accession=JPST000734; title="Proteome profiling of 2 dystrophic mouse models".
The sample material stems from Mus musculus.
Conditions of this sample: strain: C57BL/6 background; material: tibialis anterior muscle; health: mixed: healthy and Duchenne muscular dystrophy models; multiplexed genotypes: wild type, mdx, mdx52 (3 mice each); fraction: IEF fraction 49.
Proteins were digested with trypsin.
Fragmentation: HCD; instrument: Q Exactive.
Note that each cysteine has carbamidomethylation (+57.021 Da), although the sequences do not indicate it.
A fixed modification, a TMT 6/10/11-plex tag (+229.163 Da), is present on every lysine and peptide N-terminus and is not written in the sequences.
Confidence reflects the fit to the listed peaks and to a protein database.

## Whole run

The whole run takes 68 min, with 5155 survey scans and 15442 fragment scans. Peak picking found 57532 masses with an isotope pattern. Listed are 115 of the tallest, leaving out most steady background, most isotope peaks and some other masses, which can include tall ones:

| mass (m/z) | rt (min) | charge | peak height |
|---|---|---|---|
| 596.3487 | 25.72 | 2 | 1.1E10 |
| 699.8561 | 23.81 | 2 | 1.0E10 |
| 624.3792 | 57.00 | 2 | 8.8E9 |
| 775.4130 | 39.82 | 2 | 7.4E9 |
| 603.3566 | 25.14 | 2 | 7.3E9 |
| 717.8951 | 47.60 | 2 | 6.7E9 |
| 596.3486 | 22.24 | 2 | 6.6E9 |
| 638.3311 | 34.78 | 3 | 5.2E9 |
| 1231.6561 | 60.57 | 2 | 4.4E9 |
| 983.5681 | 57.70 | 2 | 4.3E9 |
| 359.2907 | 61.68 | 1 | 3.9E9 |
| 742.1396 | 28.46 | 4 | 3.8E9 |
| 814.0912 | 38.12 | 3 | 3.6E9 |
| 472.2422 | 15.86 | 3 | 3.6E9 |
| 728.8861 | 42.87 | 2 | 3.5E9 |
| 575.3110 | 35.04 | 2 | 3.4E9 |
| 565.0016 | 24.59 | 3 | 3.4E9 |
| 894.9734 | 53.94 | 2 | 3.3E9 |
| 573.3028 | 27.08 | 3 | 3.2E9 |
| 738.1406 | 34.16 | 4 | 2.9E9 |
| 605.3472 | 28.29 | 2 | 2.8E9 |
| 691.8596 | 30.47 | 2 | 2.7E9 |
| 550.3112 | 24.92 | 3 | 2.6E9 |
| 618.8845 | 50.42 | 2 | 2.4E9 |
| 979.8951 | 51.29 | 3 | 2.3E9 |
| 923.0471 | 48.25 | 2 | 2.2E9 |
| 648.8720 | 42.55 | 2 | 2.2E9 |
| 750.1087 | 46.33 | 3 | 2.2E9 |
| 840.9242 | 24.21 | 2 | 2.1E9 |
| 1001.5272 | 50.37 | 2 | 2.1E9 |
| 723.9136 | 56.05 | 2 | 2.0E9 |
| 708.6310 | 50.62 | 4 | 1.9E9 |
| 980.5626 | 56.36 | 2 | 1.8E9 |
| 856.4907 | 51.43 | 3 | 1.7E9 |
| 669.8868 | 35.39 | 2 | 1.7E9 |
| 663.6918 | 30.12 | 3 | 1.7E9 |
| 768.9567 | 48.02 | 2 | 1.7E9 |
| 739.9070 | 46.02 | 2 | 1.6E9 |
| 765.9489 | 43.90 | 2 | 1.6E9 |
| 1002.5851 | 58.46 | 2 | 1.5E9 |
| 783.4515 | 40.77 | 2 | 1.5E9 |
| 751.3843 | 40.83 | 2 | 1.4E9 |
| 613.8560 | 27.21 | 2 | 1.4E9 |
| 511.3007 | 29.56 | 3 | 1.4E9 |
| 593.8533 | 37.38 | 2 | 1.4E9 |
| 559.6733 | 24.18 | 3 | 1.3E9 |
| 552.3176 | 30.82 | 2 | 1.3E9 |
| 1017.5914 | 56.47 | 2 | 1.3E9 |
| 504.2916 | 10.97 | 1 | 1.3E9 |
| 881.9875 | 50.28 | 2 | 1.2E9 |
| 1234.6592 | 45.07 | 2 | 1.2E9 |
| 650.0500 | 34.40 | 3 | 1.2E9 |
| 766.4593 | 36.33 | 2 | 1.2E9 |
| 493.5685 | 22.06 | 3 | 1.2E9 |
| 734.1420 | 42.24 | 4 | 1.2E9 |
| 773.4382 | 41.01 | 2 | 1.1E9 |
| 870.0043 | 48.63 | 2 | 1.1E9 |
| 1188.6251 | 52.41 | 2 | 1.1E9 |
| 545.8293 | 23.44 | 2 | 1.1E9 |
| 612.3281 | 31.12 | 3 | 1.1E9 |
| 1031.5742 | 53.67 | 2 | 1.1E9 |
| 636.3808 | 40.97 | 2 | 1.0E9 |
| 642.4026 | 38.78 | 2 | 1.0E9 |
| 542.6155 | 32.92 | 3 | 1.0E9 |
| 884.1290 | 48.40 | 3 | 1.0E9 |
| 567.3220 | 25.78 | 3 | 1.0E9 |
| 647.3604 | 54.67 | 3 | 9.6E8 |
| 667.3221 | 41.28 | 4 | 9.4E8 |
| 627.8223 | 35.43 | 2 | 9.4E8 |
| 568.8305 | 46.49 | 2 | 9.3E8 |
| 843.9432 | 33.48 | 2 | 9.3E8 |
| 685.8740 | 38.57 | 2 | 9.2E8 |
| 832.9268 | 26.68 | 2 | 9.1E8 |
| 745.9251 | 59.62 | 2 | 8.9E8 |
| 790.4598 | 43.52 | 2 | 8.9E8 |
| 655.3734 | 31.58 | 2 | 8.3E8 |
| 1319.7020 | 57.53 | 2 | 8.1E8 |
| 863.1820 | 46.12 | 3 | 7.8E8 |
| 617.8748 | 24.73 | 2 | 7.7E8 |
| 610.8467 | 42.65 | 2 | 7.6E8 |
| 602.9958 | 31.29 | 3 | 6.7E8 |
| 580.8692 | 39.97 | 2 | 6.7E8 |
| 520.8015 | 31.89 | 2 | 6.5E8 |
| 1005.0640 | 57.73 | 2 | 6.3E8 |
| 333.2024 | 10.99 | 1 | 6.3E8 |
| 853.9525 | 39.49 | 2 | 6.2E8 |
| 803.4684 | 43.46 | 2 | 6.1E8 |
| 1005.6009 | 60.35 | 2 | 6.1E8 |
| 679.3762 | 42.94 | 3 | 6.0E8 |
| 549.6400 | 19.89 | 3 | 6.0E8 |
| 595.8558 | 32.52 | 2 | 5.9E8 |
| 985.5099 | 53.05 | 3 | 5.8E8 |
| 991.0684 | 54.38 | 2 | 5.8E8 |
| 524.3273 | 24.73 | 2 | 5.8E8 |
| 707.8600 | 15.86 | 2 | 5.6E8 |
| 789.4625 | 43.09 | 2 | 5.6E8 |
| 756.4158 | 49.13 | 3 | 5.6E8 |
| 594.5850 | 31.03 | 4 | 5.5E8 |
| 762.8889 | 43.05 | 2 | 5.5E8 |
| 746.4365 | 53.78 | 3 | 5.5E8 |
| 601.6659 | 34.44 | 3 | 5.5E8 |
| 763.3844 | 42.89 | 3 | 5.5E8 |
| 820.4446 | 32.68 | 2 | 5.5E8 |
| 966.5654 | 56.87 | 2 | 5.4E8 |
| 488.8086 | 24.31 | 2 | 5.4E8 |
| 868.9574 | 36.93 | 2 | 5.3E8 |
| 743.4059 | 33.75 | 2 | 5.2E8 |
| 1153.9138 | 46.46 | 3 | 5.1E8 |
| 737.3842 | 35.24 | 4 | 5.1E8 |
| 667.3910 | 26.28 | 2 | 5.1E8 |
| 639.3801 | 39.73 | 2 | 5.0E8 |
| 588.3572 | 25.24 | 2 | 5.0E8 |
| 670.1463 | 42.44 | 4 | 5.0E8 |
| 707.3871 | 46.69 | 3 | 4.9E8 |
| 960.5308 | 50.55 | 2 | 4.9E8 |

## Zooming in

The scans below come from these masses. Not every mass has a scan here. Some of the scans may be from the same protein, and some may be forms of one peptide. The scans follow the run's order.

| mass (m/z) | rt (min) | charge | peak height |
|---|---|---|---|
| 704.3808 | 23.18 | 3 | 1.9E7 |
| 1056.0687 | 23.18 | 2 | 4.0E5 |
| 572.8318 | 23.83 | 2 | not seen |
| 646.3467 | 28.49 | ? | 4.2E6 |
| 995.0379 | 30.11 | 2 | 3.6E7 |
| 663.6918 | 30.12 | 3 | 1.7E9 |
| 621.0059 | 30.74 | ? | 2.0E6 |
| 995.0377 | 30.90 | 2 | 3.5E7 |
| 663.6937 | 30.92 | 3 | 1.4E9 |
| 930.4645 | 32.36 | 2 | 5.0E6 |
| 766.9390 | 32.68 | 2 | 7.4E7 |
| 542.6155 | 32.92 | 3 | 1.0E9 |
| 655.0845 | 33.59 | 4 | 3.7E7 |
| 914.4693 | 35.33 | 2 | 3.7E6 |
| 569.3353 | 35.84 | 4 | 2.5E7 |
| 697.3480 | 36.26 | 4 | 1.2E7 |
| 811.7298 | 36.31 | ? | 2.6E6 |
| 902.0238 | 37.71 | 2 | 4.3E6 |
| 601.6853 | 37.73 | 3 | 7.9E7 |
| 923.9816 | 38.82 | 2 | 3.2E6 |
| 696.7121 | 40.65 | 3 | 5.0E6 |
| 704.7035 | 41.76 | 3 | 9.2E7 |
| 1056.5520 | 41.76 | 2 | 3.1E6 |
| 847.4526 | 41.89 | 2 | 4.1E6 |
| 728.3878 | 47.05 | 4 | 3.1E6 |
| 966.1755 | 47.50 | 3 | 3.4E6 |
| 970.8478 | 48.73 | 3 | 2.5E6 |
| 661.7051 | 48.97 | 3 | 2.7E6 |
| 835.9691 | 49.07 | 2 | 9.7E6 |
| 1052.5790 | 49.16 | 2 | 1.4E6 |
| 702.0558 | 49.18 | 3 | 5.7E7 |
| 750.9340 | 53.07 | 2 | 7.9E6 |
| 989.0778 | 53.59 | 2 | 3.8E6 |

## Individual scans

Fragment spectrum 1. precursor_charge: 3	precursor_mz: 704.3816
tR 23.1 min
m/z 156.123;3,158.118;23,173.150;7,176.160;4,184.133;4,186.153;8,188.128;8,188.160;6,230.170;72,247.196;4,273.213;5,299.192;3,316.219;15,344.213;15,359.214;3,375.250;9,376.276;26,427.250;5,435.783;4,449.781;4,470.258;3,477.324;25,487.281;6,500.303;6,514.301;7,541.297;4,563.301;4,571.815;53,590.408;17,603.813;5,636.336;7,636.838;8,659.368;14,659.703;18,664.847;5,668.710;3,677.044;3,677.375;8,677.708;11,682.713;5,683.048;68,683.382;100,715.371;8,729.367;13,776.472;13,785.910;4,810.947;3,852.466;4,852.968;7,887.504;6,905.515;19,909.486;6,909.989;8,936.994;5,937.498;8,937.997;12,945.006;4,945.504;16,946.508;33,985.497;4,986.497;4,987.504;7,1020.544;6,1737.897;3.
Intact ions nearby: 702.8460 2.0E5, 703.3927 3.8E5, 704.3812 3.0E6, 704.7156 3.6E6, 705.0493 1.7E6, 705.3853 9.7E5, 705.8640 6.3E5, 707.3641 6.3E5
Top hit: NM[Oxidation]NKEDEGEITK
Estimated confidence: 99%
From: Tenascin (Tnc, Q80YX1)
Peak assignments:
* 376.276 = y1
* 477.324 = y2
* 590.408 = y3
* 776.472 = y5
* 905.515 = y6
* 1020.544 = y7
* 810.947 = y10(2+)
* 344.213 = b1
* 603.813 = b6(2+)
* 887.504 = y6-18
* 427.250 = b2-64
* 541.297 = b3-64
* 316.219 = a1
* 683.048 = precursor-64(3+)
* 230.170 = intact tag
* 683.382 = precursor-64(3+) isotope

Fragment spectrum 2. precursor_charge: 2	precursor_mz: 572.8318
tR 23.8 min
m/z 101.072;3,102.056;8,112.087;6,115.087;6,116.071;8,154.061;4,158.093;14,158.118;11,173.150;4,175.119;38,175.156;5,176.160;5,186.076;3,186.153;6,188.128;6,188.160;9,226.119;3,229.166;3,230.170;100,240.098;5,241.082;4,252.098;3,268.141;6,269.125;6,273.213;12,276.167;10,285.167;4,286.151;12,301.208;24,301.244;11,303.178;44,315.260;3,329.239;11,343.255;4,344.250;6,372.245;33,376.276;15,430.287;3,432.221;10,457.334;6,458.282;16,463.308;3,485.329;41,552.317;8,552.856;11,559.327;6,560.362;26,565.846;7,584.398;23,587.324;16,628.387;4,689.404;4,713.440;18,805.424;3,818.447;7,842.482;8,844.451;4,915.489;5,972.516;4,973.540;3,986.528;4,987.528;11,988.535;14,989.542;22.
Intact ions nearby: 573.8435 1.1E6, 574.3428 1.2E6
Top hit: AAIVEEQR
Estimated confidence: 99%
From: Coiled-coil domain-containing protein 91 (Ccdc91, Q9D8L5)
Peak assignments:
* 175.119 = y1
* 303.178 = y2
* 432.221 = y3
* 844.451 = y7
* 301.208 = b1
* 372.245 = b2
* 485.329 = b3
* 584.398 = b4
* 713.440 = b5
* 842.482 = b6
* 158.093 = y1-17
* 285.167 = y2-18
* 286.151 = y2-17
* 273.213 = a1
* 344.250 = a2
* 457.334 = a3
* 101.072 = imm Q
* 102.056 = imm E
* 112.087 = imm R-17
* 230.170 = intact tag

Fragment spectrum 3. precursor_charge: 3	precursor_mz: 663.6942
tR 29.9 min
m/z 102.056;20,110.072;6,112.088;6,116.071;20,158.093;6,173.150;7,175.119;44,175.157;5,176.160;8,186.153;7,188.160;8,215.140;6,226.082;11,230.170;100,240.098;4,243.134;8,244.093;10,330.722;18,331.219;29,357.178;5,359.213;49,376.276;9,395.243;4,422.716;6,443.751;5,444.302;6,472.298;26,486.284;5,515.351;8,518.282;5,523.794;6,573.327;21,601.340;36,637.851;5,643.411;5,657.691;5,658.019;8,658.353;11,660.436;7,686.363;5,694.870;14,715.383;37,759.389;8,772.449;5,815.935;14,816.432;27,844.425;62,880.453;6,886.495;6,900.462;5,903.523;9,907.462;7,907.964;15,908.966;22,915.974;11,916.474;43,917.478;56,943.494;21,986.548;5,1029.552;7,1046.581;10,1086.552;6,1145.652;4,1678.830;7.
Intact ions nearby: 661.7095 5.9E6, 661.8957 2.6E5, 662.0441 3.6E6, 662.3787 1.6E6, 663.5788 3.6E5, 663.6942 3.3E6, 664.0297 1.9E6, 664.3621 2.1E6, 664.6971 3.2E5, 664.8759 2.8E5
Top hit: ELENEVE[Methyl]NEQKR
Estimated confidence: 90%
From: Myosin-4 (Myh4, Q5SX39)
Peak assignments:
* 175.119 = y1
* 660.436 = y3
* 330.722 = y3(2+)
* 395.243 = y4(2+)
* 903.523 = y5
* 1046.581 = y6
* 523.794 = y6(2+)
* 1145.652 = y7
* 573.327 = y7(2+)
* 637.851 = y8(2+)
* 694.870 = y9(2+)
* 759.389 = y10(2+)
* 815.935 = y11(2+)
* 359.213 = b1
* 472.298 = b2
* 601.340 = b3
* 715.383 = b4
* 844.425 = b5
* 943.494 = b6
* 1086.552 = b7
* 158.093 = y1-17
* 515.351 = y2-17
* 643.411 = y3-17
* 772.449 = y4-17
* 886.495 = y5-17
* 443.751 = y5-17(2+)
* 1029.552 = y6-17
* 686.363 = y9-17(2+)
* 331.219 = a1
* 444.302 = a2
* 816.432 = a5
* 657.691 = precursor-18(3+)
* 658.019 = precursor-17(3+)
* 215.140 = int(LE-28)
* 226.082 = int(EN-18)
* 243.134 = int(LE)
* 244.093 = int(EN)
* 357.178 = int(LEN)
* 102.056 = imm E
* 112.088 = imm R-17
* 230.170 = intact tag
* 658.353 = precursor-17(3+) isotope

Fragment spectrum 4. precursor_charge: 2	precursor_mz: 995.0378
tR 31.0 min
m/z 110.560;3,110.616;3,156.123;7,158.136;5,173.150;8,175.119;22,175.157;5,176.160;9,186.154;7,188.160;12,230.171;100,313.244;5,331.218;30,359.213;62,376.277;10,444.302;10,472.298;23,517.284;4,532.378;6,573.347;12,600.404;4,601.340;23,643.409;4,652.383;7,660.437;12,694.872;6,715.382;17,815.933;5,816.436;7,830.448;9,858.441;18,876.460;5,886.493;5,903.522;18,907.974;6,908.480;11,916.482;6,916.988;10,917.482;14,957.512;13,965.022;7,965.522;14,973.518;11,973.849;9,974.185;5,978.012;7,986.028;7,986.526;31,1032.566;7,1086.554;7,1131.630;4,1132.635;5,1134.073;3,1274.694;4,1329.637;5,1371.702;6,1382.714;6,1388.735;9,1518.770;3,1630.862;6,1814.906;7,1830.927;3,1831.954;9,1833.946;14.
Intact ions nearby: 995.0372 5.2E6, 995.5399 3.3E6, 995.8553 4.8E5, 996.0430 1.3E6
Same neutral mass as scan 3, at another charge. A modification may sit on another residue here, which would move the fragments between the two sites. Shared peaks include scan 3's b3, b4, b7, y1, y3, y5, y9(2+) and y11(2+).
Top hit: ELENE[Methyl]VENEQKR
Estimated confidence: 90%
From: Myosin-4 (Myh4, Q5SX39)
Peak assignments:
* 175.119 = y1
* 532.378 = y2
* 660.437 = y3
* 903.522 = y5
* 1032.566 = y6
* 1131.630 = y7
* 1274.694 = y8
* 1388.735 = y9
* 694.872 = y9(2+)
* 1630.862 = y11
* 815.933 = y11(2+)
* 359.213 = b1
* 472.298 = b2
* 601.340 = b3
* 715.382 = b4
* 858.441 = b5
* 957.512 = b6
* 1086.554 = b7
* 1329.637 = b9
* 907.974 = b11(2+)
* 643.409 = y3-17
* 886.493 = y5-17
* 1371.702 = y9-17
* 331.218 = a1
* 444.302 = a2
* 573.347 = a3
* 830.448 = a5
* 986.028 = precursor-18(2+)
* 986.526 = precursor-17(2+)
* 230.171 = intact tag
* 816.436 = y11(2+) isotope
* 908.480 = b11(2+) isotope
* 1132.635 = y7 isotope

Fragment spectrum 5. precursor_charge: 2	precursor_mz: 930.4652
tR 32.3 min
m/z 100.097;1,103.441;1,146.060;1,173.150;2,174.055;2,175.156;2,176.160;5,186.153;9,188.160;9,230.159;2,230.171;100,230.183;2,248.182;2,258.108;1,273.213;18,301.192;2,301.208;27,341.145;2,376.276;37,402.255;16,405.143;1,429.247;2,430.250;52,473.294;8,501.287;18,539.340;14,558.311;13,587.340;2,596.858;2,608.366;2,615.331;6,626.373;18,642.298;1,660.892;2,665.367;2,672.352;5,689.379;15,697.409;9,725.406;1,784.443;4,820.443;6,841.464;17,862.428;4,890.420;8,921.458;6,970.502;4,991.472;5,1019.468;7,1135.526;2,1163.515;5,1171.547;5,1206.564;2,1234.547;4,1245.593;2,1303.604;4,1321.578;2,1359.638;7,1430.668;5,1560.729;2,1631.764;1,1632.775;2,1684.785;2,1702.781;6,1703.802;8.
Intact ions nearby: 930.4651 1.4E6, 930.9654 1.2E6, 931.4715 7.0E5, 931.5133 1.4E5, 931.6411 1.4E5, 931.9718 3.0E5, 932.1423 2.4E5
Top hit: AEAGGGW[Dioxidation]EGSASYK
Estimated confidence: 90%
From: WW domain-binding protein 2 (Wbp2, P97765)
Peak assignments:
* 376.276 = y1
* 539.340 = y2
* 626.373 = y3
* 697.409 = y4
* 784.443 = y5
* 841.464 = y6
* 970.502 = y7
* 1245.593 = y9
* 1359.638 = y11
* 1430.668 = y12
* 301.208 = b1
* 430.250 = b2
* 501.287 = b3
* 558.311 = b4
* 615.331 = b5
* 672.352 = b6
* 890.420 = b7
* 1019.468 = b8
* 1163.515 = b10
* 1234.547 = b11
* 1321.578 = b12
* 608.366 = y3-18
* 1171.547 = y8-17
* 273.213 = a1
* 402.255 = a2
* 473.294 = a3
* 862.428 = a7
* 991.472 = a8
* 1135.526 = a10
* 1206.564 = a11
* 921.458 = precursor-18(2+)
* 258.108 = int(EAG)
* 405.143 = int(GW[Dioxidation]E)
* 230.171 = intact tag

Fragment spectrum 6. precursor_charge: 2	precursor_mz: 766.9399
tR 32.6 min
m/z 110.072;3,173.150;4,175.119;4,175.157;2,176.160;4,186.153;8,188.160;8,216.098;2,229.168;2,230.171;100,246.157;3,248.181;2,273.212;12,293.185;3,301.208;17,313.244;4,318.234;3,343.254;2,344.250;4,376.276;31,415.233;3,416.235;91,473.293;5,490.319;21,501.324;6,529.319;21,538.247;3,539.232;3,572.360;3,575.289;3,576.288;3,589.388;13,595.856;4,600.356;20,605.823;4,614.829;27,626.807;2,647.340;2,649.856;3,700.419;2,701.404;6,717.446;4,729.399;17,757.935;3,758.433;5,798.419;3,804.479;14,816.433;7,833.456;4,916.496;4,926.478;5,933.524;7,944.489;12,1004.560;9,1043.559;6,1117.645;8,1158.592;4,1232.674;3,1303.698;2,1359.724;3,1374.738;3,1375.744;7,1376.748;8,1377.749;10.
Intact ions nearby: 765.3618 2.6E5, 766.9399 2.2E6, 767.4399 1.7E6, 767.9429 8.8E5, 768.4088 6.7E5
Top hit: ADIAESQVNK
Estimated confidence: 99%
From: Myosin-4 (Myh4, Q5SX39) (or a close relative)
Peak assignments:
* 376.276 = y1
* 490.319 = y2
* 589.388 = y3
* 717.446 = y4
* 804.479 = y5
* 933.524 = y6
* 1004.560 = y7
* 1117.645 = y8
* 1232.674 = y9
* 301.208 = b1
* 416.235 = b2
* 529.319 = b3
* 600.356 = b4
* 729.399 = b5
* 816.433 = b6
* 944.489 = b7
* 1043.559 = b8
* 473.293 = y2-17
* 572.360 = y3-17
* 700.419 = y4-17
* 916.496 = y6-17
* 798.419 = b6-18
* 926.478 = b7-18
* 273.212 = a1
* 501.324 = a3
* 701.404 = a5
* 757.935 = precursor-18(2+)
* 758.433 = precursor-17(2+)
* 216.098 = int(SQ)
* 230.171 = intact tag

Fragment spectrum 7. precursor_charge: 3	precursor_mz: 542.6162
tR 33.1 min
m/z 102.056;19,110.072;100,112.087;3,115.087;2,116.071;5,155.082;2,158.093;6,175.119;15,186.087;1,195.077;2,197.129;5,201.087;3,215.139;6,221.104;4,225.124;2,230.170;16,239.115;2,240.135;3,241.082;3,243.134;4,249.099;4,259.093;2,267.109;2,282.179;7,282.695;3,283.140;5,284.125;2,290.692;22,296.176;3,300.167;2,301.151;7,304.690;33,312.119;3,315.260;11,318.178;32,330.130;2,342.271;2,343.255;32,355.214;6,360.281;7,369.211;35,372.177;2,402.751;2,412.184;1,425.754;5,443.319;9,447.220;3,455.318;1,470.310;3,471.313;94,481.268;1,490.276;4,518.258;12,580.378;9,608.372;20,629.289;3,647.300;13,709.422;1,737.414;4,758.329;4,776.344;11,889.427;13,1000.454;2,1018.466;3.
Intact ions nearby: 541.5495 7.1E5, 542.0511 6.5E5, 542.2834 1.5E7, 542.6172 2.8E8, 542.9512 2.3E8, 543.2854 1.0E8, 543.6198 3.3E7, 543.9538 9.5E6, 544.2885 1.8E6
Top hit: IQHELEEAEE[Methyl]R
Estimated confidence: 45%
Other contenders: LQHELEEAEE[Methyl]R, probability 45%
Mass alone cannot separate the I and L versions.
From: Myosin-4 (Myh4, Q5SX39) (or a close relative)
Peak assignments, taking the likeliest candidate:
* 175.119 = y1
* 318.178 = y2
* 447.220 = y3
* 518.258 = y4
* 647.300 = y5
* 776.344 = y6
* 889.427 = y7
* 1018.466 = y8
* 343.255 = b1
* 471.313 = b2
* 608.372 = b3
* 304.690 = b3(2+)
* 737.414 = b4
* 369.211 = b4(2+)
* 425.754 = b5(2+)
* 490.276 = b6(2+)
* 158.093 = y1-17
* 300.167 = y2-18
* 301.151 = y2-17
* 629.289 = y5-18
* 758.329 = y6-18
* 1000.454 = y8-18
* 296.176 = b3-17(2+)
* 481.268 = b6-18(2+)
* 315.260 = a1
* 443.319 = a2
* 580.378 = a3
* 709.422 = a4
* 201.087 = int(EA)
* 215.139 = int(EL-28)
* 225.124 = int(EL-18)
* 239.115 = int(HE-28)
* 241.082 = int(EE-18)
* 243.134 = int(EL)
* 249.099 = int(HE-18)
* 259.093 = int(EE)
* 267.109 = int(HE)
* 312.119 = int(EEA-18)
* 330.130 = int(EEA)
* 372.177 = int(ELE)
* 102.056 = imm E
* 110.072 = imm H
* 112.087 = imm R-17
* 230.170 = intact tag

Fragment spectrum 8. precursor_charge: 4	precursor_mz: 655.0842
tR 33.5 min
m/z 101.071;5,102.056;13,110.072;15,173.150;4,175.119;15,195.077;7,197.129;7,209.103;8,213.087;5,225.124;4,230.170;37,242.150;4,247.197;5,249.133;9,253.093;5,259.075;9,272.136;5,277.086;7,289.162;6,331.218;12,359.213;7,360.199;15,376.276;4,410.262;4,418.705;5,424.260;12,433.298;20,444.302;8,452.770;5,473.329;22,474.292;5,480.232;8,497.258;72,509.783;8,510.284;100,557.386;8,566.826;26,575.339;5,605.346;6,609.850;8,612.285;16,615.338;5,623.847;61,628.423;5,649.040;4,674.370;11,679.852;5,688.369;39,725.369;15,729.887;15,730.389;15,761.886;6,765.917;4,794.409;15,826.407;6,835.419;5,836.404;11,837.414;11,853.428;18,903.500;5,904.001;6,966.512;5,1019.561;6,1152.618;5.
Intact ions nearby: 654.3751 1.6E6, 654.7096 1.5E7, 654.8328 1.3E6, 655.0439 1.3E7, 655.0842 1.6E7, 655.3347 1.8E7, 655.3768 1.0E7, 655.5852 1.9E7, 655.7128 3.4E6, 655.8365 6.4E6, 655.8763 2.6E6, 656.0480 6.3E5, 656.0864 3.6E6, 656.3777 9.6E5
Top hit: KMEGDLNEM[Oxidation]EIQLN[Deamidated]HANR
Estimated confidence: 99%
From: Myosin-4 (Myh4, Q5SX39) (or a close relative)
Peak assignments:
* 175.119 = y1
* 289.162 = y2
* 360.199 = y3
* 497.258 = y4
* 249.133 = y4(2+)
* 612.285 = y5
* 725.369 = y6
* 853.428 = y7
* 966.512 = y8
* 424.260 = b3(2+)
* 452.770 = b4(2+)
* 1019.561 = b5
* 510.284 = b5(2+)
* 566.826 = b6(2+)
* 623.847 = b7(2+)
* 688.369 = b8(2+)
* 761.886 = b9(2+)
* 826.407 = b10(2+)
* 272.136 = y2-17
* 480.232 = y4-17
* 836.404 = y7-17
* 418.705 = y7-17(2+)
* 615.338 = b7-17(2+)
* 679.852 = b8-17(2+)
* 209.103 = int(HA)
* 242.150 = int(IQ)
* 253.093 = int(N[Deamidated]H)
* 259.075 = int(EM[Oxidation]-18)
* 277.086 = int(EM[Oxidation])
* 101.071 = imm Q
* 102.056 = imm E
* 110.072 = imm H
* 230.170 = intact tag
* 837.414 = y7-17 isotope

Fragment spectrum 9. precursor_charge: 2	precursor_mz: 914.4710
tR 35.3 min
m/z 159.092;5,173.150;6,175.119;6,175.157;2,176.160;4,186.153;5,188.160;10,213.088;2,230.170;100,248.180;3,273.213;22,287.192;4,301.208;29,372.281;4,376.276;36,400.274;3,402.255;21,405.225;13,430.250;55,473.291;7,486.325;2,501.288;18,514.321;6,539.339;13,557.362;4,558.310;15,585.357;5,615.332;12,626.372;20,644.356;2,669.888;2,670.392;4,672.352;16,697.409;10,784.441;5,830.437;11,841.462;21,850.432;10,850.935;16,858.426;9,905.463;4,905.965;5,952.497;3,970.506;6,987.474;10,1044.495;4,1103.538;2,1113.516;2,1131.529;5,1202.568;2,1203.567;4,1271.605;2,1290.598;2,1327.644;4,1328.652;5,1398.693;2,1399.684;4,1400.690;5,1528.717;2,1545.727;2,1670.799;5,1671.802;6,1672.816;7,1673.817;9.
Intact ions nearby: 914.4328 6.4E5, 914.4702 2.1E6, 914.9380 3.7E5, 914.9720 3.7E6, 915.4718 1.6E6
Relative to scan 5, this peptide measures about 31.99 Da lighter. The peaks in common include that scan's b6, y1, y2, y3, y4, y5, y6 and y7. Moved by the same mass: scan 5's b7 to 858.426, b8 to 987.474, b10 to 1131.529, b11 to 1202.568, y11 to 1327.644.
Top hit: AEAGGGWEGSASYK
Estimated confidence: 99%
From: WW domain-binding protein 2 (Wbp2, P97765)
Peak assignments:
* 376.276 = y1
* 539.339 = y2
* 626.372 = y3
* 697.409 = y4
* 784.441 = y5
* 841.462 = y6
* 970.506 = y7
* 1327.644 = y11
* 1398.693 = y12
* 301.208 = b1
* 430.250 = b2
* 501.288 = b3
* 558.310 = b4
* 615.332 = b5
* 672.352 = b6
* 858.426 = b7
* 987.474 = b8
* 1044.495 = b9
* 1131.529 = b10
* 1202.568 = b11
* 952.497 = y7-18
* 1113.516 = b10-18
* 273.213 = a1
* 402.255 = a2
* 473.291 = a3
* 644.356 = a6
* 830.437 = a7
* 1103.538 = a10
* 905.463 = precursor-18(2+)
* 159.092 = imm W
* 230.170 = intact tag
* 905.965 = precursor-18(2+) isotope
* 1328.652 = y11 isotope

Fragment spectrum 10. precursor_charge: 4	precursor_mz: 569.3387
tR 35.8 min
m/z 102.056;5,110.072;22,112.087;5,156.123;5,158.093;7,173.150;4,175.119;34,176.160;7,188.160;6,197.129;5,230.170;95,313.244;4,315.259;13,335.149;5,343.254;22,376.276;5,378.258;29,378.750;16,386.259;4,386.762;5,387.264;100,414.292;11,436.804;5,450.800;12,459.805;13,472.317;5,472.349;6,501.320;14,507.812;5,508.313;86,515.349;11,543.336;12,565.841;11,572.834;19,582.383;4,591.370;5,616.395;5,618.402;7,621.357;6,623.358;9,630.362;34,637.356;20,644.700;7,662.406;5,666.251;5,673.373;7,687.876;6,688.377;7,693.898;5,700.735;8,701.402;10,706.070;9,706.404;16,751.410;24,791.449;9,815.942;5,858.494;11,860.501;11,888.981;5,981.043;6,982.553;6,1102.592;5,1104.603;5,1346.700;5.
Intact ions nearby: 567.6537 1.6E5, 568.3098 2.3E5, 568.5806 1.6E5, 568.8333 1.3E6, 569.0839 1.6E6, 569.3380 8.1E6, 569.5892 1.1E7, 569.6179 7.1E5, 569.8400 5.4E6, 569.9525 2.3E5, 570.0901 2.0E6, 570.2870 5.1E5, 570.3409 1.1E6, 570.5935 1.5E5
Top hit: IAEKDEEIDQLKR
Estimated confidence: 99%
From: Myosin-4 (Myh4, Q5SX39) (or a close relative)
Peak assignments:
* 175.119 = y1
* 387.264 = y4(2+)
* 501.320 = y6(2+)
* 565.841 = y7(2+)
* 630.362 = y8(2+)
* 687.876 = y9(2+)
* 644.700 = y12(3+)
* 343.254 = b1
* 414.292 = b2
* 543.336 = b3
* 450.800 = b4(2+)
* 508.313 = b5(2+)
* 572.834 = b6(2+)
* 637.356 = b7(2+)
* 693.898 = b8(2+)
* 751.410 = b9(2+)
* 158.093 = y1-17
* 378.750 = y4-17(2+)
* 621.357 = y8-18(2+)
* 315.259 = a1
* 673.373 = int(AEKD)
* 102.056 = imm E
* 112.087 = imm R-17
* 230.170 = intact tag
* 688.377 = y9(2+) isotope

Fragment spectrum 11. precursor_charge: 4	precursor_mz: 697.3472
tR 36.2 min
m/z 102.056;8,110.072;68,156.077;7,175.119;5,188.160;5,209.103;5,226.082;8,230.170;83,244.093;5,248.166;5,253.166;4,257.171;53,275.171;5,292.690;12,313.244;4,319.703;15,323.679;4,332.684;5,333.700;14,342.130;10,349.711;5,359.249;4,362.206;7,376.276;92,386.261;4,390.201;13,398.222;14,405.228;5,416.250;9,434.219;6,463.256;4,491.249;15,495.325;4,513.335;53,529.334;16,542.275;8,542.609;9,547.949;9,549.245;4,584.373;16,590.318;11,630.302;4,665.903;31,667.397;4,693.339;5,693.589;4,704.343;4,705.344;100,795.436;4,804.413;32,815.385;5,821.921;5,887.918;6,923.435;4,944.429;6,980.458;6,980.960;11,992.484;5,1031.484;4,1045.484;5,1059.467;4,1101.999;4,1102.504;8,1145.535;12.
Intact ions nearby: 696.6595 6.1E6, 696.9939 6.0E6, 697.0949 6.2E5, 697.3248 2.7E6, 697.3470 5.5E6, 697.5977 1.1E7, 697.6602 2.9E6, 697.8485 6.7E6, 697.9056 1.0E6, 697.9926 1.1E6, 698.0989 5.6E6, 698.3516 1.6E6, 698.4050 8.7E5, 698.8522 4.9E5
Top hit: CTVDVPEDLREACANENAHK
Estimated confidence: 99%
From: RNA-binding protein FXR1 (Fxr1, Q61584)
Peak assignments:
* 376.276 = y1
* 513.335 = y2
* 257.171 = y2(2+)
* 584.373 = y3
* 292.690 = y3(2+)
* 349.711 = y4(2+)
* 547.949 = y12(3+)
* 390.201 = b1
* 491.249 = b2
* 590.318 = b3
* 705.344 = b4
* 804.413 = b5
* 1145.535 = b8
* 887.918 = b13(2+)
* 923.435 = b14(2+)
* 980.458 = b15(2+)
* 1101.999 = b17(2+)
* 359.249 = y1-17
* 495.325 = y2-18
* 405.228 = y5-18(2+)
* 362.206 = a1
* 463.256 = a2
* 209.103 = int(AH)
* 226.082 = int(NE-18)
* 244.093 = int(NE)
* 342.130 = int(PED)
* 102.056 = imm E
* 110.072 = imm H
* 230.170 = intact tag
* 980.960 = b15(2+) isotope
* 1102.504 = b17(2+) isotope

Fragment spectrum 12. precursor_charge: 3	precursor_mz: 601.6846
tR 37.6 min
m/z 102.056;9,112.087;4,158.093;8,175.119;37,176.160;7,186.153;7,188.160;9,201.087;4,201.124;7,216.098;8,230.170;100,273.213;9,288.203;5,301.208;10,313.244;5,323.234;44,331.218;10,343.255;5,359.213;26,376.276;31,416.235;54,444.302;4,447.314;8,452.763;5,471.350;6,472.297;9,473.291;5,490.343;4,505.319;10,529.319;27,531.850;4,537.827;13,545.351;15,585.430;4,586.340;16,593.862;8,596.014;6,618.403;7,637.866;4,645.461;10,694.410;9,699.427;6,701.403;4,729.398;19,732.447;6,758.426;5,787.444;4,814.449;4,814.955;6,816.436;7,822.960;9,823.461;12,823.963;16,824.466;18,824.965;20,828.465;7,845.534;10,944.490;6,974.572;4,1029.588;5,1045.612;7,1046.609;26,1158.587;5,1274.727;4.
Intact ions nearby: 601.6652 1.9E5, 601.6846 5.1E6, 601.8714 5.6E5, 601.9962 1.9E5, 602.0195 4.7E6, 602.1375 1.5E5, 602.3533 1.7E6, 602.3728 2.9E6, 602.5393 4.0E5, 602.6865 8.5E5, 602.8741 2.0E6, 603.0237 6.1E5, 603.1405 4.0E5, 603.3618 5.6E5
Relative to scan 6, this peptide measures about 270.17 Da heavier. Shared peaks include that scan's b1, b2, b3, b5, b6 and b7. Shifted by that mass: that scan's y7 to 1274.727 (y9 here).
Top hit: ADIAESQVN[Deamidated]KLR
Estimated confidence: 99%
From: Myosin-4 (Myh4, Q5SX39) (or a close relative)
Peak assignments:
* 175.119 = y1
* 288.203 = y2
* 645.461 = y3
* 323.234 = y3(2+)
* 537.827 = y7(2+)
* 1274.727 = y9
* 637.866 = y9(2+)
* 694.410 = y10(2+)
* 301.208 = b1
* 416.235 = b2
* 529.319 = b3
* 729.398 = b5
* 816.436 = b6
* 944.490 = b7
* 1158.587 = b9
* 758.426 = b10(2+)
* 158.093 = y1-17
* 273.213 = a1
* 701.403 = a5
* 596.014 = precursor-17(3+)
* 102.056 = imm E
* 112.087 = imm R-17
* 230.170 = intact tag

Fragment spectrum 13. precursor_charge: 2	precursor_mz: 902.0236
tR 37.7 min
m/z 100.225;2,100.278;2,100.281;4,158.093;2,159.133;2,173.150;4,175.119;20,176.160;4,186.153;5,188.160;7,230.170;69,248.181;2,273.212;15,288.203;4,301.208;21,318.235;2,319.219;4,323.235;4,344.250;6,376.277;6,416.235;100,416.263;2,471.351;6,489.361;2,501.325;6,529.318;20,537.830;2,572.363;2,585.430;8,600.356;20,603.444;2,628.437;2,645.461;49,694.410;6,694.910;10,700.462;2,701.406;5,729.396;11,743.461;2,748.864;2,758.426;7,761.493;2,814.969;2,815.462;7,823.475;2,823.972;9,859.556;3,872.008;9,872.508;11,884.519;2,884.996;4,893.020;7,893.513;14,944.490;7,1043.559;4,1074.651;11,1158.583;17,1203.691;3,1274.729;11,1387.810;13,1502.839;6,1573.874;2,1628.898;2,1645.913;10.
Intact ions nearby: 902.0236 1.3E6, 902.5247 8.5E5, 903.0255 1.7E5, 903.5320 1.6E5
Same neutral mass as scan 12, in a different charge state and at about the same time. The peaks in common include that scan's b9, b10(2+), y1, y2, y3, y7(2+), y9 and y10(2+).
Top hit: ADIAESQVN[Deamidated]KLR
Estimated confidence: 99%
From: Myosin-4 (Myh4, Q5SX39) (or a close relative)
Peak assignments:
* 175.119 = y1
* 288.203 = y2
* 645.461 = y3
* 859.556 = y5
* 1074.651 = y7
* 537.830 = y7(2+)
* 1203.691 = y8
* 1274.729 = y9
* 1387.810 = y10
* 694.410 = y10(2+)
* 1502.839 = y11
* 301.208 = b1
* 416.235 = b2
* 529.318 = b3
* 600.356 = b4
* 729.396 = b5
* 944.490 = b7
* 1043.559 = b8
* 1158.583 = b9
* 758.426 = b10(2+)
* 814.969 = b11(2+)
* 158.093 = y1-17
* 628.437 = y3-17
* 743.461 = y4-17
* 273.212 = a1
* 501.325 = a3
* 572.363 = a4
* 701.406 = a5
* 893.020 = precursor-18(2+)
* 893.513 = precursor-17(2+)
* 471.351 = int(KL)
* 230.170 = intact tag

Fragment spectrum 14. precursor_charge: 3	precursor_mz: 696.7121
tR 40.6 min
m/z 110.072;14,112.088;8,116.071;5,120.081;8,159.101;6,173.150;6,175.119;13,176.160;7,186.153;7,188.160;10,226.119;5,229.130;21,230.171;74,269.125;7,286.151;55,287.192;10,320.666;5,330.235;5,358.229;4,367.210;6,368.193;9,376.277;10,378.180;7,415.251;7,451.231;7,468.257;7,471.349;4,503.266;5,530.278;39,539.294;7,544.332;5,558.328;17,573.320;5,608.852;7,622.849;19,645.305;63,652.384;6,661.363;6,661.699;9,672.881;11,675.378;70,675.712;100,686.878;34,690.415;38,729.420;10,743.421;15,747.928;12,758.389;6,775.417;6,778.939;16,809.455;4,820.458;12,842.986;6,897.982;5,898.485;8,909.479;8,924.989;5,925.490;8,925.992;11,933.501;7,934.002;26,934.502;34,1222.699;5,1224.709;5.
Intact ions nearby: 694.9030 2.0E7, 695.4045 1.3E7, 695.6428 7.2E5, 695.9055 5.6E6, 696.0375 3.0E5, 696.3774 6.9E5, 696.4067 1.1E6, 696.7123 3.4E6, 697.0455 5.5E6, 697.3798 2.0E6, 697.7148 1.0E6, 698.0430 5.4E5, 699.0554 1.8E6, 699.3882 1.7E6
Top hit: GQDDLKEQLAM[Oxidation]VE[Dehydrated]R
Estimated confidence: 90%
From: Myosin-4 (Myh4, Q5SX39)
Peak assignments:
* 175.119 = y1
* 286.151 = y2
* 287.192 = b1
* 415.251 = b2
* 530.278 = b3
* 645.305 = b4
* 758.389 = b5
* 558.328 = b6(2+)
* 622.849 = b7(2+)
* 686.878 = b8(2+)
* 743.421 = b9(2+)
* 778.939 = b10(2+)
* 269.125 = y2-17
* 367.210 = y3-18
* 368.193 = y3-17
* 468.257 = y4-64
* 539.294 = y5-64
* 909.479 = y8-64
* 675.378 = precursor-64(3+)
* 112.088 = imm R-17
* 230.171 = intact tag
* 675.712 = precursor-64(3+) isotope

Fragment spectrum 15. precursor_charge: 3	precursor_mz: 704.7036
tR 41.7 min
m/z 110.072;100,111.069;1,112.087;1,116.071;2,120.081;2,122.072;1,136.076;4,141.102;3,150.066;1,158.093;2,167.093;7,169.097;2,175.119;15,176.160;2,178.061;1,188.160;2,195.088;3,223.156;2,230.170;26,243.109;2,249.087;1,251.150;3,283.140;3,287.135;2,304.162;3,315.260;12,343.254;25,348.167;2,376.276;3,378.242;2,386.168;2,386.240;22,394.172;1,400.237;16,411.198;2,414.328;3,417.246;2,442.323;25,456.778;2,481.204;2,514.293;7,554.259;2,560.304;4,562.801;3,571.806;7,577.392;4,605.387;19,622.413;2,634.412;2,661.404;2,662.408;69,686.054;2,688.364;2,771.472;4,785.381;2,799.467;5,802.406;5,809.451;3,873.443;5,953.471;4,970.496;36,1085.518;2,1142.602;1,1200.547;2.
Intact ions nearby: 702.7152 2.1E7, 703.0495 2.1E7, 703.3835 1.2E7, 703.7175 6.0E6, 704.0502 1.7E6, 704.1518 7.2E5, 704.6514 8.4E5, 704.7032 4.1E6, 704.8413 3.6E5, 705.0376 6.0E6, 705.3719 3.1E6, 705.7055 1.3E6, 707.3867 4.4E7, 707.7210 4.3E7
Top hit: IVYGHLDDPANQE[Methyl]IER
Estimated confidence: 90%
From: Aconitate hydratase, mitochondrial (Aco2, Q99KI0)
Peak assignments:
* 175.119 = y1
* 304.162 = y2
* 417.246 = y3
* 560.304 = y4
* 688.364 = y5
* 802.406 = y6
* 873.443 = y7
* 970.496 = y8
* 1085.518 = y9
* 1200.547 = y10
* 343.254 = b1
* 442.323 = b2
* 605.387 = b3
* 662.408 = b4
* 799.467 = b5
* 400.237 = b5(2+)
* 456.778 = b6(2+)
* 514.293 = b7(2+)
* 1142.602 = b8
* 571.806 = b8(2+)
* 158.093 = y1-17
* 287.135 = y2-17
* 785.381 = y6-17
* 953.471 = y8-17
* 562.801 = b8-18(2+)
* 315.260 = a1
* 414.328 = a2
* 577.392 = a3
* 634.412 = a4
* 771.472 = a5
* 141.102 = int(PA-28)
* 167.093 = int(GH-28)
* 169.097 = int(PA)
* 195.088 = int(GH)
* 223.156 = int(HL-28)
* 243.109 = int(NQ)
* 251.150 = int(HL)
* 283.140 = int(PAN)
* 386.168 = int(NQE[Methyl])
* 411.198 = int(PANQ)
* 481.204 = int(HLDD)
* 554.259 = int(PANQE[Methyl])
* 110.072 = imm H
* 112.087 = imm R-17
* 136.076 = imm Y
* 230.170 = intact tag

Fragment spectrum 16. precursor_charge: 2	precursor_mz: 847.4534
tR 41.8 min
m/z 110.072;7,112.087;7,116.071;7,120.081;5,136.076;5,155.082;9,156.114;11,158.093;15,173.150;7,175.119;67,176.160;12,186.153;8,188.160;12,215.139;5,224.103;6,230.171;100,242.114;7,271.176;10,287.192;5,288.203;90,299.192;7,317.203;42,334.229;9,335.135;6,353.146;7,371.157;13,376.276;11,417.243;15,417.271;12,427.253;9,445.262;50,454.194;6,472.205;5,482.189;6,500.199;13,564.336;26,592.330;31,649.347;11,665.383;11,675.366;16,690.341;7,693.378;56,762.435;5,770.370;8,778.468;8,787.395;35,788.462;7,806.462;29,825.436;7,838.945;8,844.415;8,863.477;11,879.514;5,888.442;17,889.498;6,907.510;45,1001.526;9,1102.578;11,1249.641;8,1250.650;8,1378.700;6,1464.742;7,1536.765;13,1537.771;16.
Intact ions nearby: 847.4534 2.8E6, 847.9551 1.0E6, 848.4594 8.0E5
Top hit: SQFTITPGSEQ[Deamidated]IR
Estimated confidence: 99%
From: Aconitate hydratase, mitochondrial (Aco2, Q99KI0)
Peak assignments:
* 175.119 = y1
* 288.203 = y2
* 417.243 = y3
* 690.341 = y6
* 787.395 = y7
* 888.442 = y8
* 1001.526 = y9
* 1102.578 = y10
* 1249.641 = y11
* 317.203 = b1
* 445.262 = b2
* 592.330 = b3
* 693.378 = b4
* 806.462 = b5
* 907.510 = b6
* 158.093 = y1-17
* 271.176 = y2-17
* 770.370 = y7-17
* 427.253 = b2-18
* 675.366 = b4-18
* 889.498 = b6-18
* 417.271 = a2
* 564.336 = a3
* 665.383 = a4
* 778.468 = a5
* 879.514 = a6
* 838.945 = precursor-17(2+)
* 155.082 = int(PG)
* 215.139 = int(TI)
* 224.103 = int(PGS-18)
* 242.114 = int(PGS)
* 371.157 = int(PGSE)
* 500.199 = int(PGSEQ[Deamidated])
* 112.087 = imm R-17
* 120.081 = imm F
* 230.171 = intact tag
* 1250.650 = y11 isotope

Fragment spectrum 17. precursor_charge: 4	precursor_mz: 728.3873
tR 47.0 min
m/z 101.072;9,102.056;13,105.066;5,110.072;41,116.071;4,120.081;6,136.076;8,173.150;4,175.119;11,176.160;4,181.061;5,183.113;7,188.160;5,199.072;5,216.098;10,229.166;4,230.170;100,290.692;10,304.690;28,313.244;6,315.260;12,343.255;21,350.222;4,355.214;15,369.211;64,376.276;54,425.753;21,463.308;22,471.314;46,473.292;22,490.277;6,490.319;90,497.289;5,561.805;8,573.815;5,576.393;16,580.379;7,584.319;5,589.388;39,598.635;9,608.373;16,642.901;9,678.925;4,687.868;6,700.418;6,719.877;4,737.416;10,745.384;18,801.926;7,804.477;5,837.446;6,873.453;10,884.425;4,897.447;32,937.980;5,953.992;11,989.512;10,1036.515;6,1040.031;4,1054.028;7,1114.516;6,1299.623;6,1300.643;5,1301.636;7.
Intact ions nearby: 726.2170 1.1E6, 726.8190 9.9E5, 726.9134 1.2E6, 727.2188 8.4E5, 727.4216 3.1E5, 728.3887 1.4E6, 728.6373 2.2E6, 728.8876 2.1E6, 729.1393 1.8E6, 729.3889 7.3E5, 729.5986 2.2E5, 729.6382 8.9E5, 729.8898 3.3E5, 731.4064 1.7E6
Top hit: IQHELEE[Methyl]AEERADIAESQVNK
Estimated confidence: 35%
Other contenders: LQHELEE[Methyl]AEERADIAESQVNK, probability 30%; IQHELE[Methyl]EAEERADIAESQVNK, probability 15%; another sequence or form, probability 20%
From: Myosin-4 (Myh4, Q5SX39) (or a close relative), if the peptide is right
Peak assignments, taking the likeliest candidate:
* 376.276 = y1
* 490.319 = y2
* 589.388 = y3
* 804.477 = y5
* 343.255 = b1
* 471.314 = b2
* 608.373 = b3
* 304.690 = b3(2+)
* 737.416 = b4
* 369.211 = b4(2+)
* 425.753 = b5(2+)
* 490.277 = b6(2+)
* 561.805 = b7(2+)
* 897.447 = b13(2+)
* 598.635 = b13(3+)
* 953.992 = b14(2+)
* 989.512 = b15(2+)
* 1054.028 = b16(2+)
* 473.292 = y2-17
* 700.418 = y4-17
* 315.260 = a1
* 580.379 = a3
* 216.098 = int(SQ)
* 101.072 = imm Q
* 102.056 = imm E
* 110.072 = imm H
* 230.170 = intact tag

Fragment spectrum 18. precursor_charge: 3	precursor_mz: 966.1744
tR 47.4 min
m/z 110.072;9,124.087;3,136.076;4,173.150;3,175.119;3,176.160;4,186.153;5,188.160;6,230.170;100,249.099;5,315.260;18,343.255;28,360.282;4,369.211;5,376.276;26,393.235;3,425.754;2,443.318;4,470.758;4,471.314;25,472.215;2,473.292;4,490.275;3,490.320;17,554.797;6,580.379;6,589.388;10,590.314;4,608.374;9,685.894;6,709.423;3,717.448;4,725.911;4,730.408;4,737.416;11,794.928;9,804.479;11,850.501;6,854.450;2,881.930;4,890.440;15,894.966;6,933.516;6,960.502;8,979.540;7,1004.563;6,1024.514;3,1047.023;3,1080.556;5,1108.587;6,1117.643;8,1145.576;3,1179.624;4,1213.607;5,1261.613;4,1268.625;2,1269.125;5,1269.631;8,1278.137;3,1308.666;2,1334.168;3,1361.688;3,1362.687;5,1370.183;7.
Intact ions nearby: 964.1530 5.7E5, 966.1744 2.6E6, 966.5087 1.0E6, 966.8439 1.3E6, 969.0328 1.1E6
Top hit: IQHELEEAEERADIAESQVNK
Estimated confidence: 50%
Other contenders: LQHELEEAEERADIAESQVNK, probability 50%
Mass alone cannot separate the I and L versions.
From: Myosin-4 (Myh4, Q5SX39) (or a close relative)
Peak assignments, taking the likeliest candidate:
* 376.276 = y1
* 490.320 = y2
* 589.388 = y3
* 717.448 = y4
* 804.479 = y5
* 933.516 = y6
* 1004.563 = y7
* 1117.643 = y8
* 730.408 = y11(2+)
* 794.928 = y12(2+)
* 894.966 = y14(2+)
* 1080.556 = y17(2+)
* 1213.607 = y19(2+)
* 343.255 = b1
* 471.314 = b2
* 608.374 = b3
* 737.416 = b4
* 369.211 = b4(2+)
* 850.501 = b5
* 425.754 = b5(2+)
* 979.540 = b6
* 490.275 = b6(2+)
* 1108.587 = b7
* 554.797 = b7(2+)
* 1179.624 = b8
* 590.314 = b8(2+)
* 1308.666 = b9
* 890.440 = b13(2+)
* 1047.023 = b16(2+)
* 473.292 = y2-17
* 1268.625 = y20-18(2+)
* 1269.125 = y20-17(2+)
* 881.930 = b13-17(2+)
* 315.260 = a1
* 443.318 = a2
* 580.379 = a3
* 709.423 = a4
* 960.502 = precursor-17(3+)
* 472.215 = int(ERAD)
* 110.072 = imm H
* 230.170 = intact tag
* 1269.631 = y20-17(2+) isotope

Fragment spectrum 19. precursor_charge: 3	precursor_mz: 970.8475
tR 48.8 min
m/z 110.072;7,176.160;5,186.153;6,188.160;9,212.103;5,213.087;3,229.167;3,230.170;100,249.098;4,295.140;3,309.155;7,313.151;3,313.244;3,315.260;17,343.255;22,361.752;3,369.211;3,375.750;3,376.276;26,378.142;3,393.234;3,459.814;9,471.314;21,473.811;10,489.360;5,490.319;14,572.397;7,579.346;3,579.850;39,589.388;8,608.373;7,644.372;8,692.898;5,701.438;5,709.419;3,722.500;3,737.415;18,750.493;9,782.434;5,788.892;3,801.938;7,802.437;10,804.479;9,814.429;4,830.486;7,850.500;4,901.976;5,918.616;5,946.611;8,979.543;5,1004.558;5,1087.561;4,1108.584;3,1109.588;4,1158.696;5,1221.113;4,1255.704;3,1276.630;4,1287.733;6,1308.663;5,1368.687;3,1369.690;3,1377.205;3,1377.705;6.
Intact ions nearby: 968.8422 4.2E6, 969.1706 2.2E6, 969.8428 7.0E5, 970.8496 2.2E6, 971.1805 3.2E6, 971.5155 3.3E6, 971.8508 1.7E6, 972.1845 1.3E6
Top hit: no reliable match

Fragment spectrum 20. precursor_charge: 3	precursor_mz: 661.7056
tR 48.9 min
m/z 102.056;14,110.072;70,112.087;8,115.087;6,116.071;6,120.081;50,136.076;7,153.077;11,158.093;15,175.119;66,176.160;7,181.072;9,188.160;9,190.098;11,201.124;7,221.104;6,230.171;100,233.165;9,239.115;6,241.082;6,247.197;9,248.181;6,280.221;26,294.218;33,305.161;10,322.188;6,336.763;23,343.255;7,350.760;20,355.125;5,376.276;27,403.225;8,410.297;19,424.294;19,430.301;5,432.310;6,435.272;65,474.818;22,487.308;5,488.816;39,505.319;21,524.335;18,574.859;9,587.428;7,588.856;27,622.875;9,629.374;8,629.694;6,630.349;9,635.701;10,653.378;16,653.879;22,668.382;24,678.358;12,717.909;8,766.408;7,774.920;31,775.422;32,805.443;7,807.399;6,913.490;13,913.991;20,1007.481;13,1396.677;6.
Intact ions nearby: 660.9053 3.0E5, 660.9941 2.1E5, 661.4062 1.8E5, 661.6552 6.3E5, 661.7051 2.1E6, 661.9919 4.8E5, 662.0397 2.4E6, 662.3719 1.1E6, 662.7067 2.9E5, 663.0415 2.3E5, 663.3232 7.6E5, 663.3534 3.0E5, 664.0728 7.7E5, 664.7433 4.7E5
Top hit: KLFEAEEQDLFR
Estimated confidence: 99%
From: EH domain-containing protein 3 (Ehd3, Q9QXY6)
Peak assignments:
* 175.119 = y1
* 322.188 = y2
* 435.272 = y3
* 678.358 = y5
* 807.399 = y6
* 1007.481 = y8
* 1396.677 = y11
* 587.428 = b1
* 294.218 = b1(2+)
* 350.760 = b2(2+)
* 424.294 = b3(2+)
* 488.816 = b4(2+)
* 524.335 = b5(2+)
* 588.856 = b6(2+)
* 653.378 = b7(2+)
* 774.920 = b9(2+)
* 158.093 = y1-17
* 305.161 = y2-17
* 766.408 = b9-17(2+)
* 102.056 = imm E
* 112.087 = imm R-17
* 120.081 = imm F
* 230.171 = intact tag
* 653.879 = b7(2+) isotope
* 775.422 = b9(2+) isotope

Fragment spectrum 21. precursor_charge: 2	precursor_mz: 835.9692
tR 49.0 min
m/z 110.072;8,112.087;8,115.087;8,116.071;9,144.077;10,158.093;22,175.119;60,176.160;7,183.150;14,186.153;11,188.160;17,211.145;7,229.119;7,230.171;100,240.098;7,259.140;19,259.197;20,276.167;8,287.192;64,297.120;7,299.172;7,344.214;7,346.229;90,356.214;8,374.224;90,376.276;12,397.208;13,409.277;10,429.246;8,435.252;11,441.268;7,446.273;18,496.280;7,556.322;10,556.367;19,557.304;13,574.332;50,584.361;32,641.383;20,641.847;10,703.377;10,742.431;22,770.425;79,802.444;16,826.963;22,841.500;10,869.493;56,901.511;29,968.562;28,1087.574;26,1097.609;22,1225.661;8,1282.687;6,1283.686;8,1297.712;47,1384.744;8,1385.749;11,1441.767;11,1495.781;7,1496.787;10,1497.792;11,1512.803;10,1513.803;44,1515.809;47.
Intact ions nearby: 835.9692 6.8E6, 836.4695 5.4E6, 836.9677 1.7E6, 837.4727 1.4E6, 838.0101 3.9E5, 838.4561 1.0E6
Top hit: GSPLGEVVEQGLTR
Estimated confidence: 99%
From: Small ribosomal subunit protein mS29 (Dap3, Q9ER88)
Peak assignments:
* 175.119 = y1
* 276.167 = y2
* 446.273 = y4
* 574.332 = y5
* 703.377 = y6
* 802.444 = y7
* 901.511 = y8
* 1087.574 = y10
* 1297.712 = y12
* 1384.744 = y13
* 287.192 = b1
* 374.224 = b2
* 584.361 = b4
* 641.383 = b5
* 770.425 = b6
* 869.493 = b7
* 968.562 = b8
* 1097.609 = b9
* 1225.661 = b10
* 1282.687 = b11
* 158.093 = y1-17
* 259.140 = y2-17
* 429.246 = y4-17
* 556.322 = y5-18
* 557.304 = y5-17
* 356.214 = b2-18
* 259.197 = a1
* 346.229 = a2
* 556.367 = a4
* 742.431 = a6
* 841.500 = a7
* 826.963 = precursor-18(2+)
* 183.150 = int(PL-28)
* 211.145 = int(PL)
* 229.119 = int(EV)
* 299.172 = int(QGL)
* 397.208 = int(PLGE)
* 496.280 = int(PLGEV)
* 112.087 = imm R-17
* 230.171 = intact tag
* 1283.686 = b11 isotope
* 1385.749 = y13 isotope

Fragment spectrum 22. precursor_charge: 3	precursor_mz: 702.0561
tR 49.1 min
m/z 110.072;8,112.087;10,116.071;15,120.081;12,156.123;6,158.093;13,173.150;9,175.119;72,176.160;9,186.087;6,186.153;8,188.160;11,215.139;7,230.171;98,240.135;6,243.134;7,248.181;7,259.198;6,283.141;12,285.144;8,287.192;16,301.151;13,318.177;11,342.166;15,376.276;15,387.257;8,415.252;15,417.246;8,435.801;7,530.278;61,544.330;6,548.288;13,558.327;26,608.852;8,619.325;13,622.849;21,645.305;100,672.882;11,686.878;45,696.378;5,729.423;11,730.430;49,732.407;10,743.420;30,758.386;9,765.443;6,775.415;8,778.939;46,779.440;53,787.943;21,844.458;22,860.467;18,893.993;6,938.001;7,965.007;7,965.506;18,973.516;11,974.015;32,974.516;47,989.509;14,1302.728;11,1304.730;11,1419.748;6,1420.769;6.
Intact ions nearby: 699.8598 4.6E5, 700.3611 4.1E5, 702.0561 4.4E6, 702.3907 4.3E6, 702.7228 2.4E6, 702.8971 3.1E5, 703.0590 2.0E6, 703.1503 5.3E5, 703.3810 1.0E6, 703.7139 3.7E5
Compared with scan 14, this peptide measures about 16.03 Da heavier. Recurring here: scan 14's b4, b5, b6(2+), b7(2+), b8(2+), b9(2+), b10(2+) and y1.
Top hit: GQDDLKEQLAMVE[Methyl]R
Estimated confidence: 90%
From: Myosin-4 (Myh4, Q5SX39)
Peak assignments:
* 175.119 = y1
* 318.177 = y2
* 417.246 = y3
* 548.288 = y4
* 619.325 = y5
* 732.407 = y6
* 860.467 = y7
* 989.509 = y8
* 730.430 = y10(2+)
* 787.943 = y11(2+)
* 287.192 = b1
* 415.252 = b2
* 530.278 = b3
* 645.305 = b4
* 758.386 = b5
* 558.327 = b6(2+)
* 622.849 = b7(2+)
* 686.878 = b8(2+)
* 743.420 = b9(2+)
* 778.939 = b10(2+)
* 844.458 = b11(2+)
* 893.993 = b12(2+)
* 158.093 = y1-17
* 301.151 = y2-17
* 259.198 = a1
* 387.257 = a2
* 696.378 = precursor-17(3+)
* 215.139 = int(VE[Methyl]-28)
* 243.134 = int(VE[Methyl])
* 112.087 = imm R-17
* 230.171 = intact tag
* 779.440 = b10(2+) isotope

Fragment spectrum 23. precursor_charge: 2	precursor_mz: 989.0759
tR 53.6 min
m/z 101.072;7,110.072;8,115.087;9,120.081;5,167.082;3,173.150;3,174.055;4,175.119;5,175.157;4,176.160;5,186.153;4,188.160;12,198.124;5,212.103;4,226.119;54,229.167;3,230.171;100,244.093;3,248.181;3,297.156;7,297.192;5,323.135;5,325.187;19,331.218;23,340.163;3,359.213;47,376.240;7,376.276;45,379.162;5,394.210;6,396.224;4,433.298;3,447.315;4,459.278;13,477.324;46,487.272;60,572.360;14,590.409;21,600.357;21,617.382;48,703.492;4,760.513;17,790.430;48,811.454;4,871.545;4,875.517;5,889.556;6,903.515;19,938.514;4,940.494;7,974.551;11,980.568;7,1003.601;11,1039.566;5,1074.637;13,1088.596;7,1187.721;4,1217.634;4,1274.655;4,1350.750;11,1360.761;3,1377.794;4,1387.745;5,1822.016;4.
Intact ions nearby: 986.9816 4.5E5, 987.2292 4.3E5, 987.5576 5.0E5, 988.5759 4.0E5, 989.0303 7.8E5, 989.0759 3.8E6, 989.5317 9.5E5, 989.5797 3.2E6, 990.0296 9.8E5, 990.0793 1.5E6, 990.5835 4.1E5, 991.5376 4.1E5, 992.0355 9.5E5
Top hit: EQLW[Trp->Kynurenin]LANEGLITK
Estimated confidence: 90%
From: Ras GTPase-activating-like protein IQGAP1 (Iqgap1, Q9JKF1)
Peak assignments:
* 376.276 = y1
* 477.324 = y2
* 590.409 = y3
* 703.492 = y4
* 760.513 = y5
* 889.556 = y6
* 1003.601 = y7
* 1074.637 = y8
* 1187.721 = y9
* 1377.794 = y10
* 359.213 = b1
* 487.272 = b2
* 600.357 = b3
* 790.430 = b4
* 903.515 = b5
* 974.551 = b6
* 1088.596 = b7
* 1217.634 = b8
* 1274.655 = b9
* 1387.745 = b10
* 871.545 = y6-18
* 1360.761 = y10-17
* 331.218 = a1
* 459.278 = a2
* 572.360 = a3
* 875.517 = a5
* 980.568 = precursor-17(2+)
* 244.093 = int(NE)
* 101.072 = imm Q
* 230.171 = intact tag

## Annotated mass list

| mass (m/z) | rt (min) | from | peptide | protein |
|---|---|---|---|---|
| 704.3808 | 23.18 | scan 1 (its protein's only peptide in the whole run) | NM[Oxidation]NKEDEGEITK | Tnc (rests on one peptide) |
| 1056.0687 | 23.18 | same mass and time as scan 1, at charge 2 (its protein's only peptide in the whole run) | NM[Oxidation]NKEDEGEITK | Tnc (rests on one peptide) |
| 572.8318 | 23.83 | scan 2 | AAIVEEQR | Ccdc91 |
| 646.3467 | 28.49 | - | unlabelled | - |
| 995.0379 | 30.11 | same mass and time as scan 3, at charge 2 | ELENEVE[Methyl]NEQKR | Myh4 |
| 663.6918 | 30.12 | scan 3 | ELENEVE[Methyl]NEQKR | Myh4 |
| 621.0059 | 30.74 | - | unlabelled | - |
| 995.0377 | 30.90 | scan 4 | ELENE[Methyl]VENEQKR | Myh4 |
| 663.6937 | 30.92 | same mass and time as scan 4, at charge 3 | ELENE[Methyl]VENEQKR | Myh4 |
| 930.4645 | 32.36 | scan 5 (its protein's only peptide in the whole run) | AEAGGGW[Dioxidation]EGSASYK | Wbp2 (rests on one peptide) |
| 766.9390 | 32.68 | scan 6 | ADIAESQVNK | Myh4 (or a close relative) |
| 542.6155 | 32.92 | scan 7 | IQHELEEAEE[Methyl]R (I or L uncertain) | Myh4 (or a close relative) |
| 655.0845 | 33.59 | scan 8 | KMEGDLNEM[Oxidation]EIQLN[Deamidated]HANR | Myh4 (or a close relative) |
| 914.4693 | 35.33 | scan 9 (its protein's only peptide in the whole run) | AEAGGGWEGSASYK | Wbp2 (rests on one peptide) |
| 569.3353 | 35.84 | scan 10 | IAEKDEEIDQLKR | Myh4 (or a close relative) |
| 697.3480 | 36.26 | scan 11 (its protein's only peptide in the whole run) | CTVDVPEDLREACANENAHK | Fxr1 (rests on one peptide) |
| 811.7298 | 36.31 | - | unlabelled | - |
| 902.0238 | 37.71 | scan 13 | ADIAESQVN[Deamidated]KLR | Myh4 (or a close relative) |
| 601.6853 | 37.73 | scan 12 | ADIAESQVN[Deamidated]KLR | Myh4 (or a close relative) |
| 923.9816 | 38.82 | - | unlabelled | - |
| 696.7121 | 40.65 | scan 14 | GQDDLKEQLAM[Oxidation]VE[Dehydrated]R | Myh4 |
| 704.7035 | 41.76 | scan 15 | IVYGHLDDPANQE[Methyl]IER | Aco2 |
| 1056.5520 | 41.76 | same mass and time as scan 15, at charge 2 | IVYGHLDDPANQE[Methyl]IER | Aco2 |
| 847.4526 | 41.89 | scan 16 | SQFTITPGSEQ[Deamidated]IR | Aco2 |
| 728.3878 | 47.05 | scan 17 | IQHELEE[Methyl]AEERADIAESQVNK (only a guess) | Myh4 (or a close relative), if the peptide is right |
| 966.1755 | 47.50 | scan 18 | IQHELEEAEERADIAESQVNK (I or L uncertain) | Myh4 (or a close relative) |
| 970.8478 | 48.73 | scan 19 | unlabelled | - |
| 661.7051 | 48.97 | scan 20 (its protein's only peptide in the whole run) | KLFEAEEQDLFR | Ehd3 (rests on one peptide) |
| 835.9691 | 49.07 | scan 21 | GSPLGEVVEQGLTR | Dap3 |
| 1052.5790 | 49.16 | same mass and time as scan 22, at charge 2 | GQDDLKEQLAMVE[Methyl]R | Myh4 |
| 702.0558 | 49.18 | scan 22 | GQDDLKEQLAMVE[Methyl]R | Myh4 |
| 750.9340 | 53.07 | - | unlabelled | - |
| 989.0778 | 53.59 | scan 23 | EQLW[Trp->Kynurenin]LANEGLITK | Iqgap1 |

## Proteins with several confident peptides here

- Scans 3, 4, 6, 7, 8, 10, 12, 13, 14, 18 and 22: 8 peptides of Myosin-4 (Myh4, Q5SX39). These scans cover residues 1580-1592, 1621-1638, 1667-1680, 1825-1836 and 1903-1925 of its 1939 residues. 6 of the peptides could also come from a close relative. Scan 17 may belong here too.
- Scans 15 and 16: 2 peptides of Aconitate hydratase, mitochondrial (Aco2, Q99KI0). These scans cover residues 69-84 and 412-424 of its 780 residues.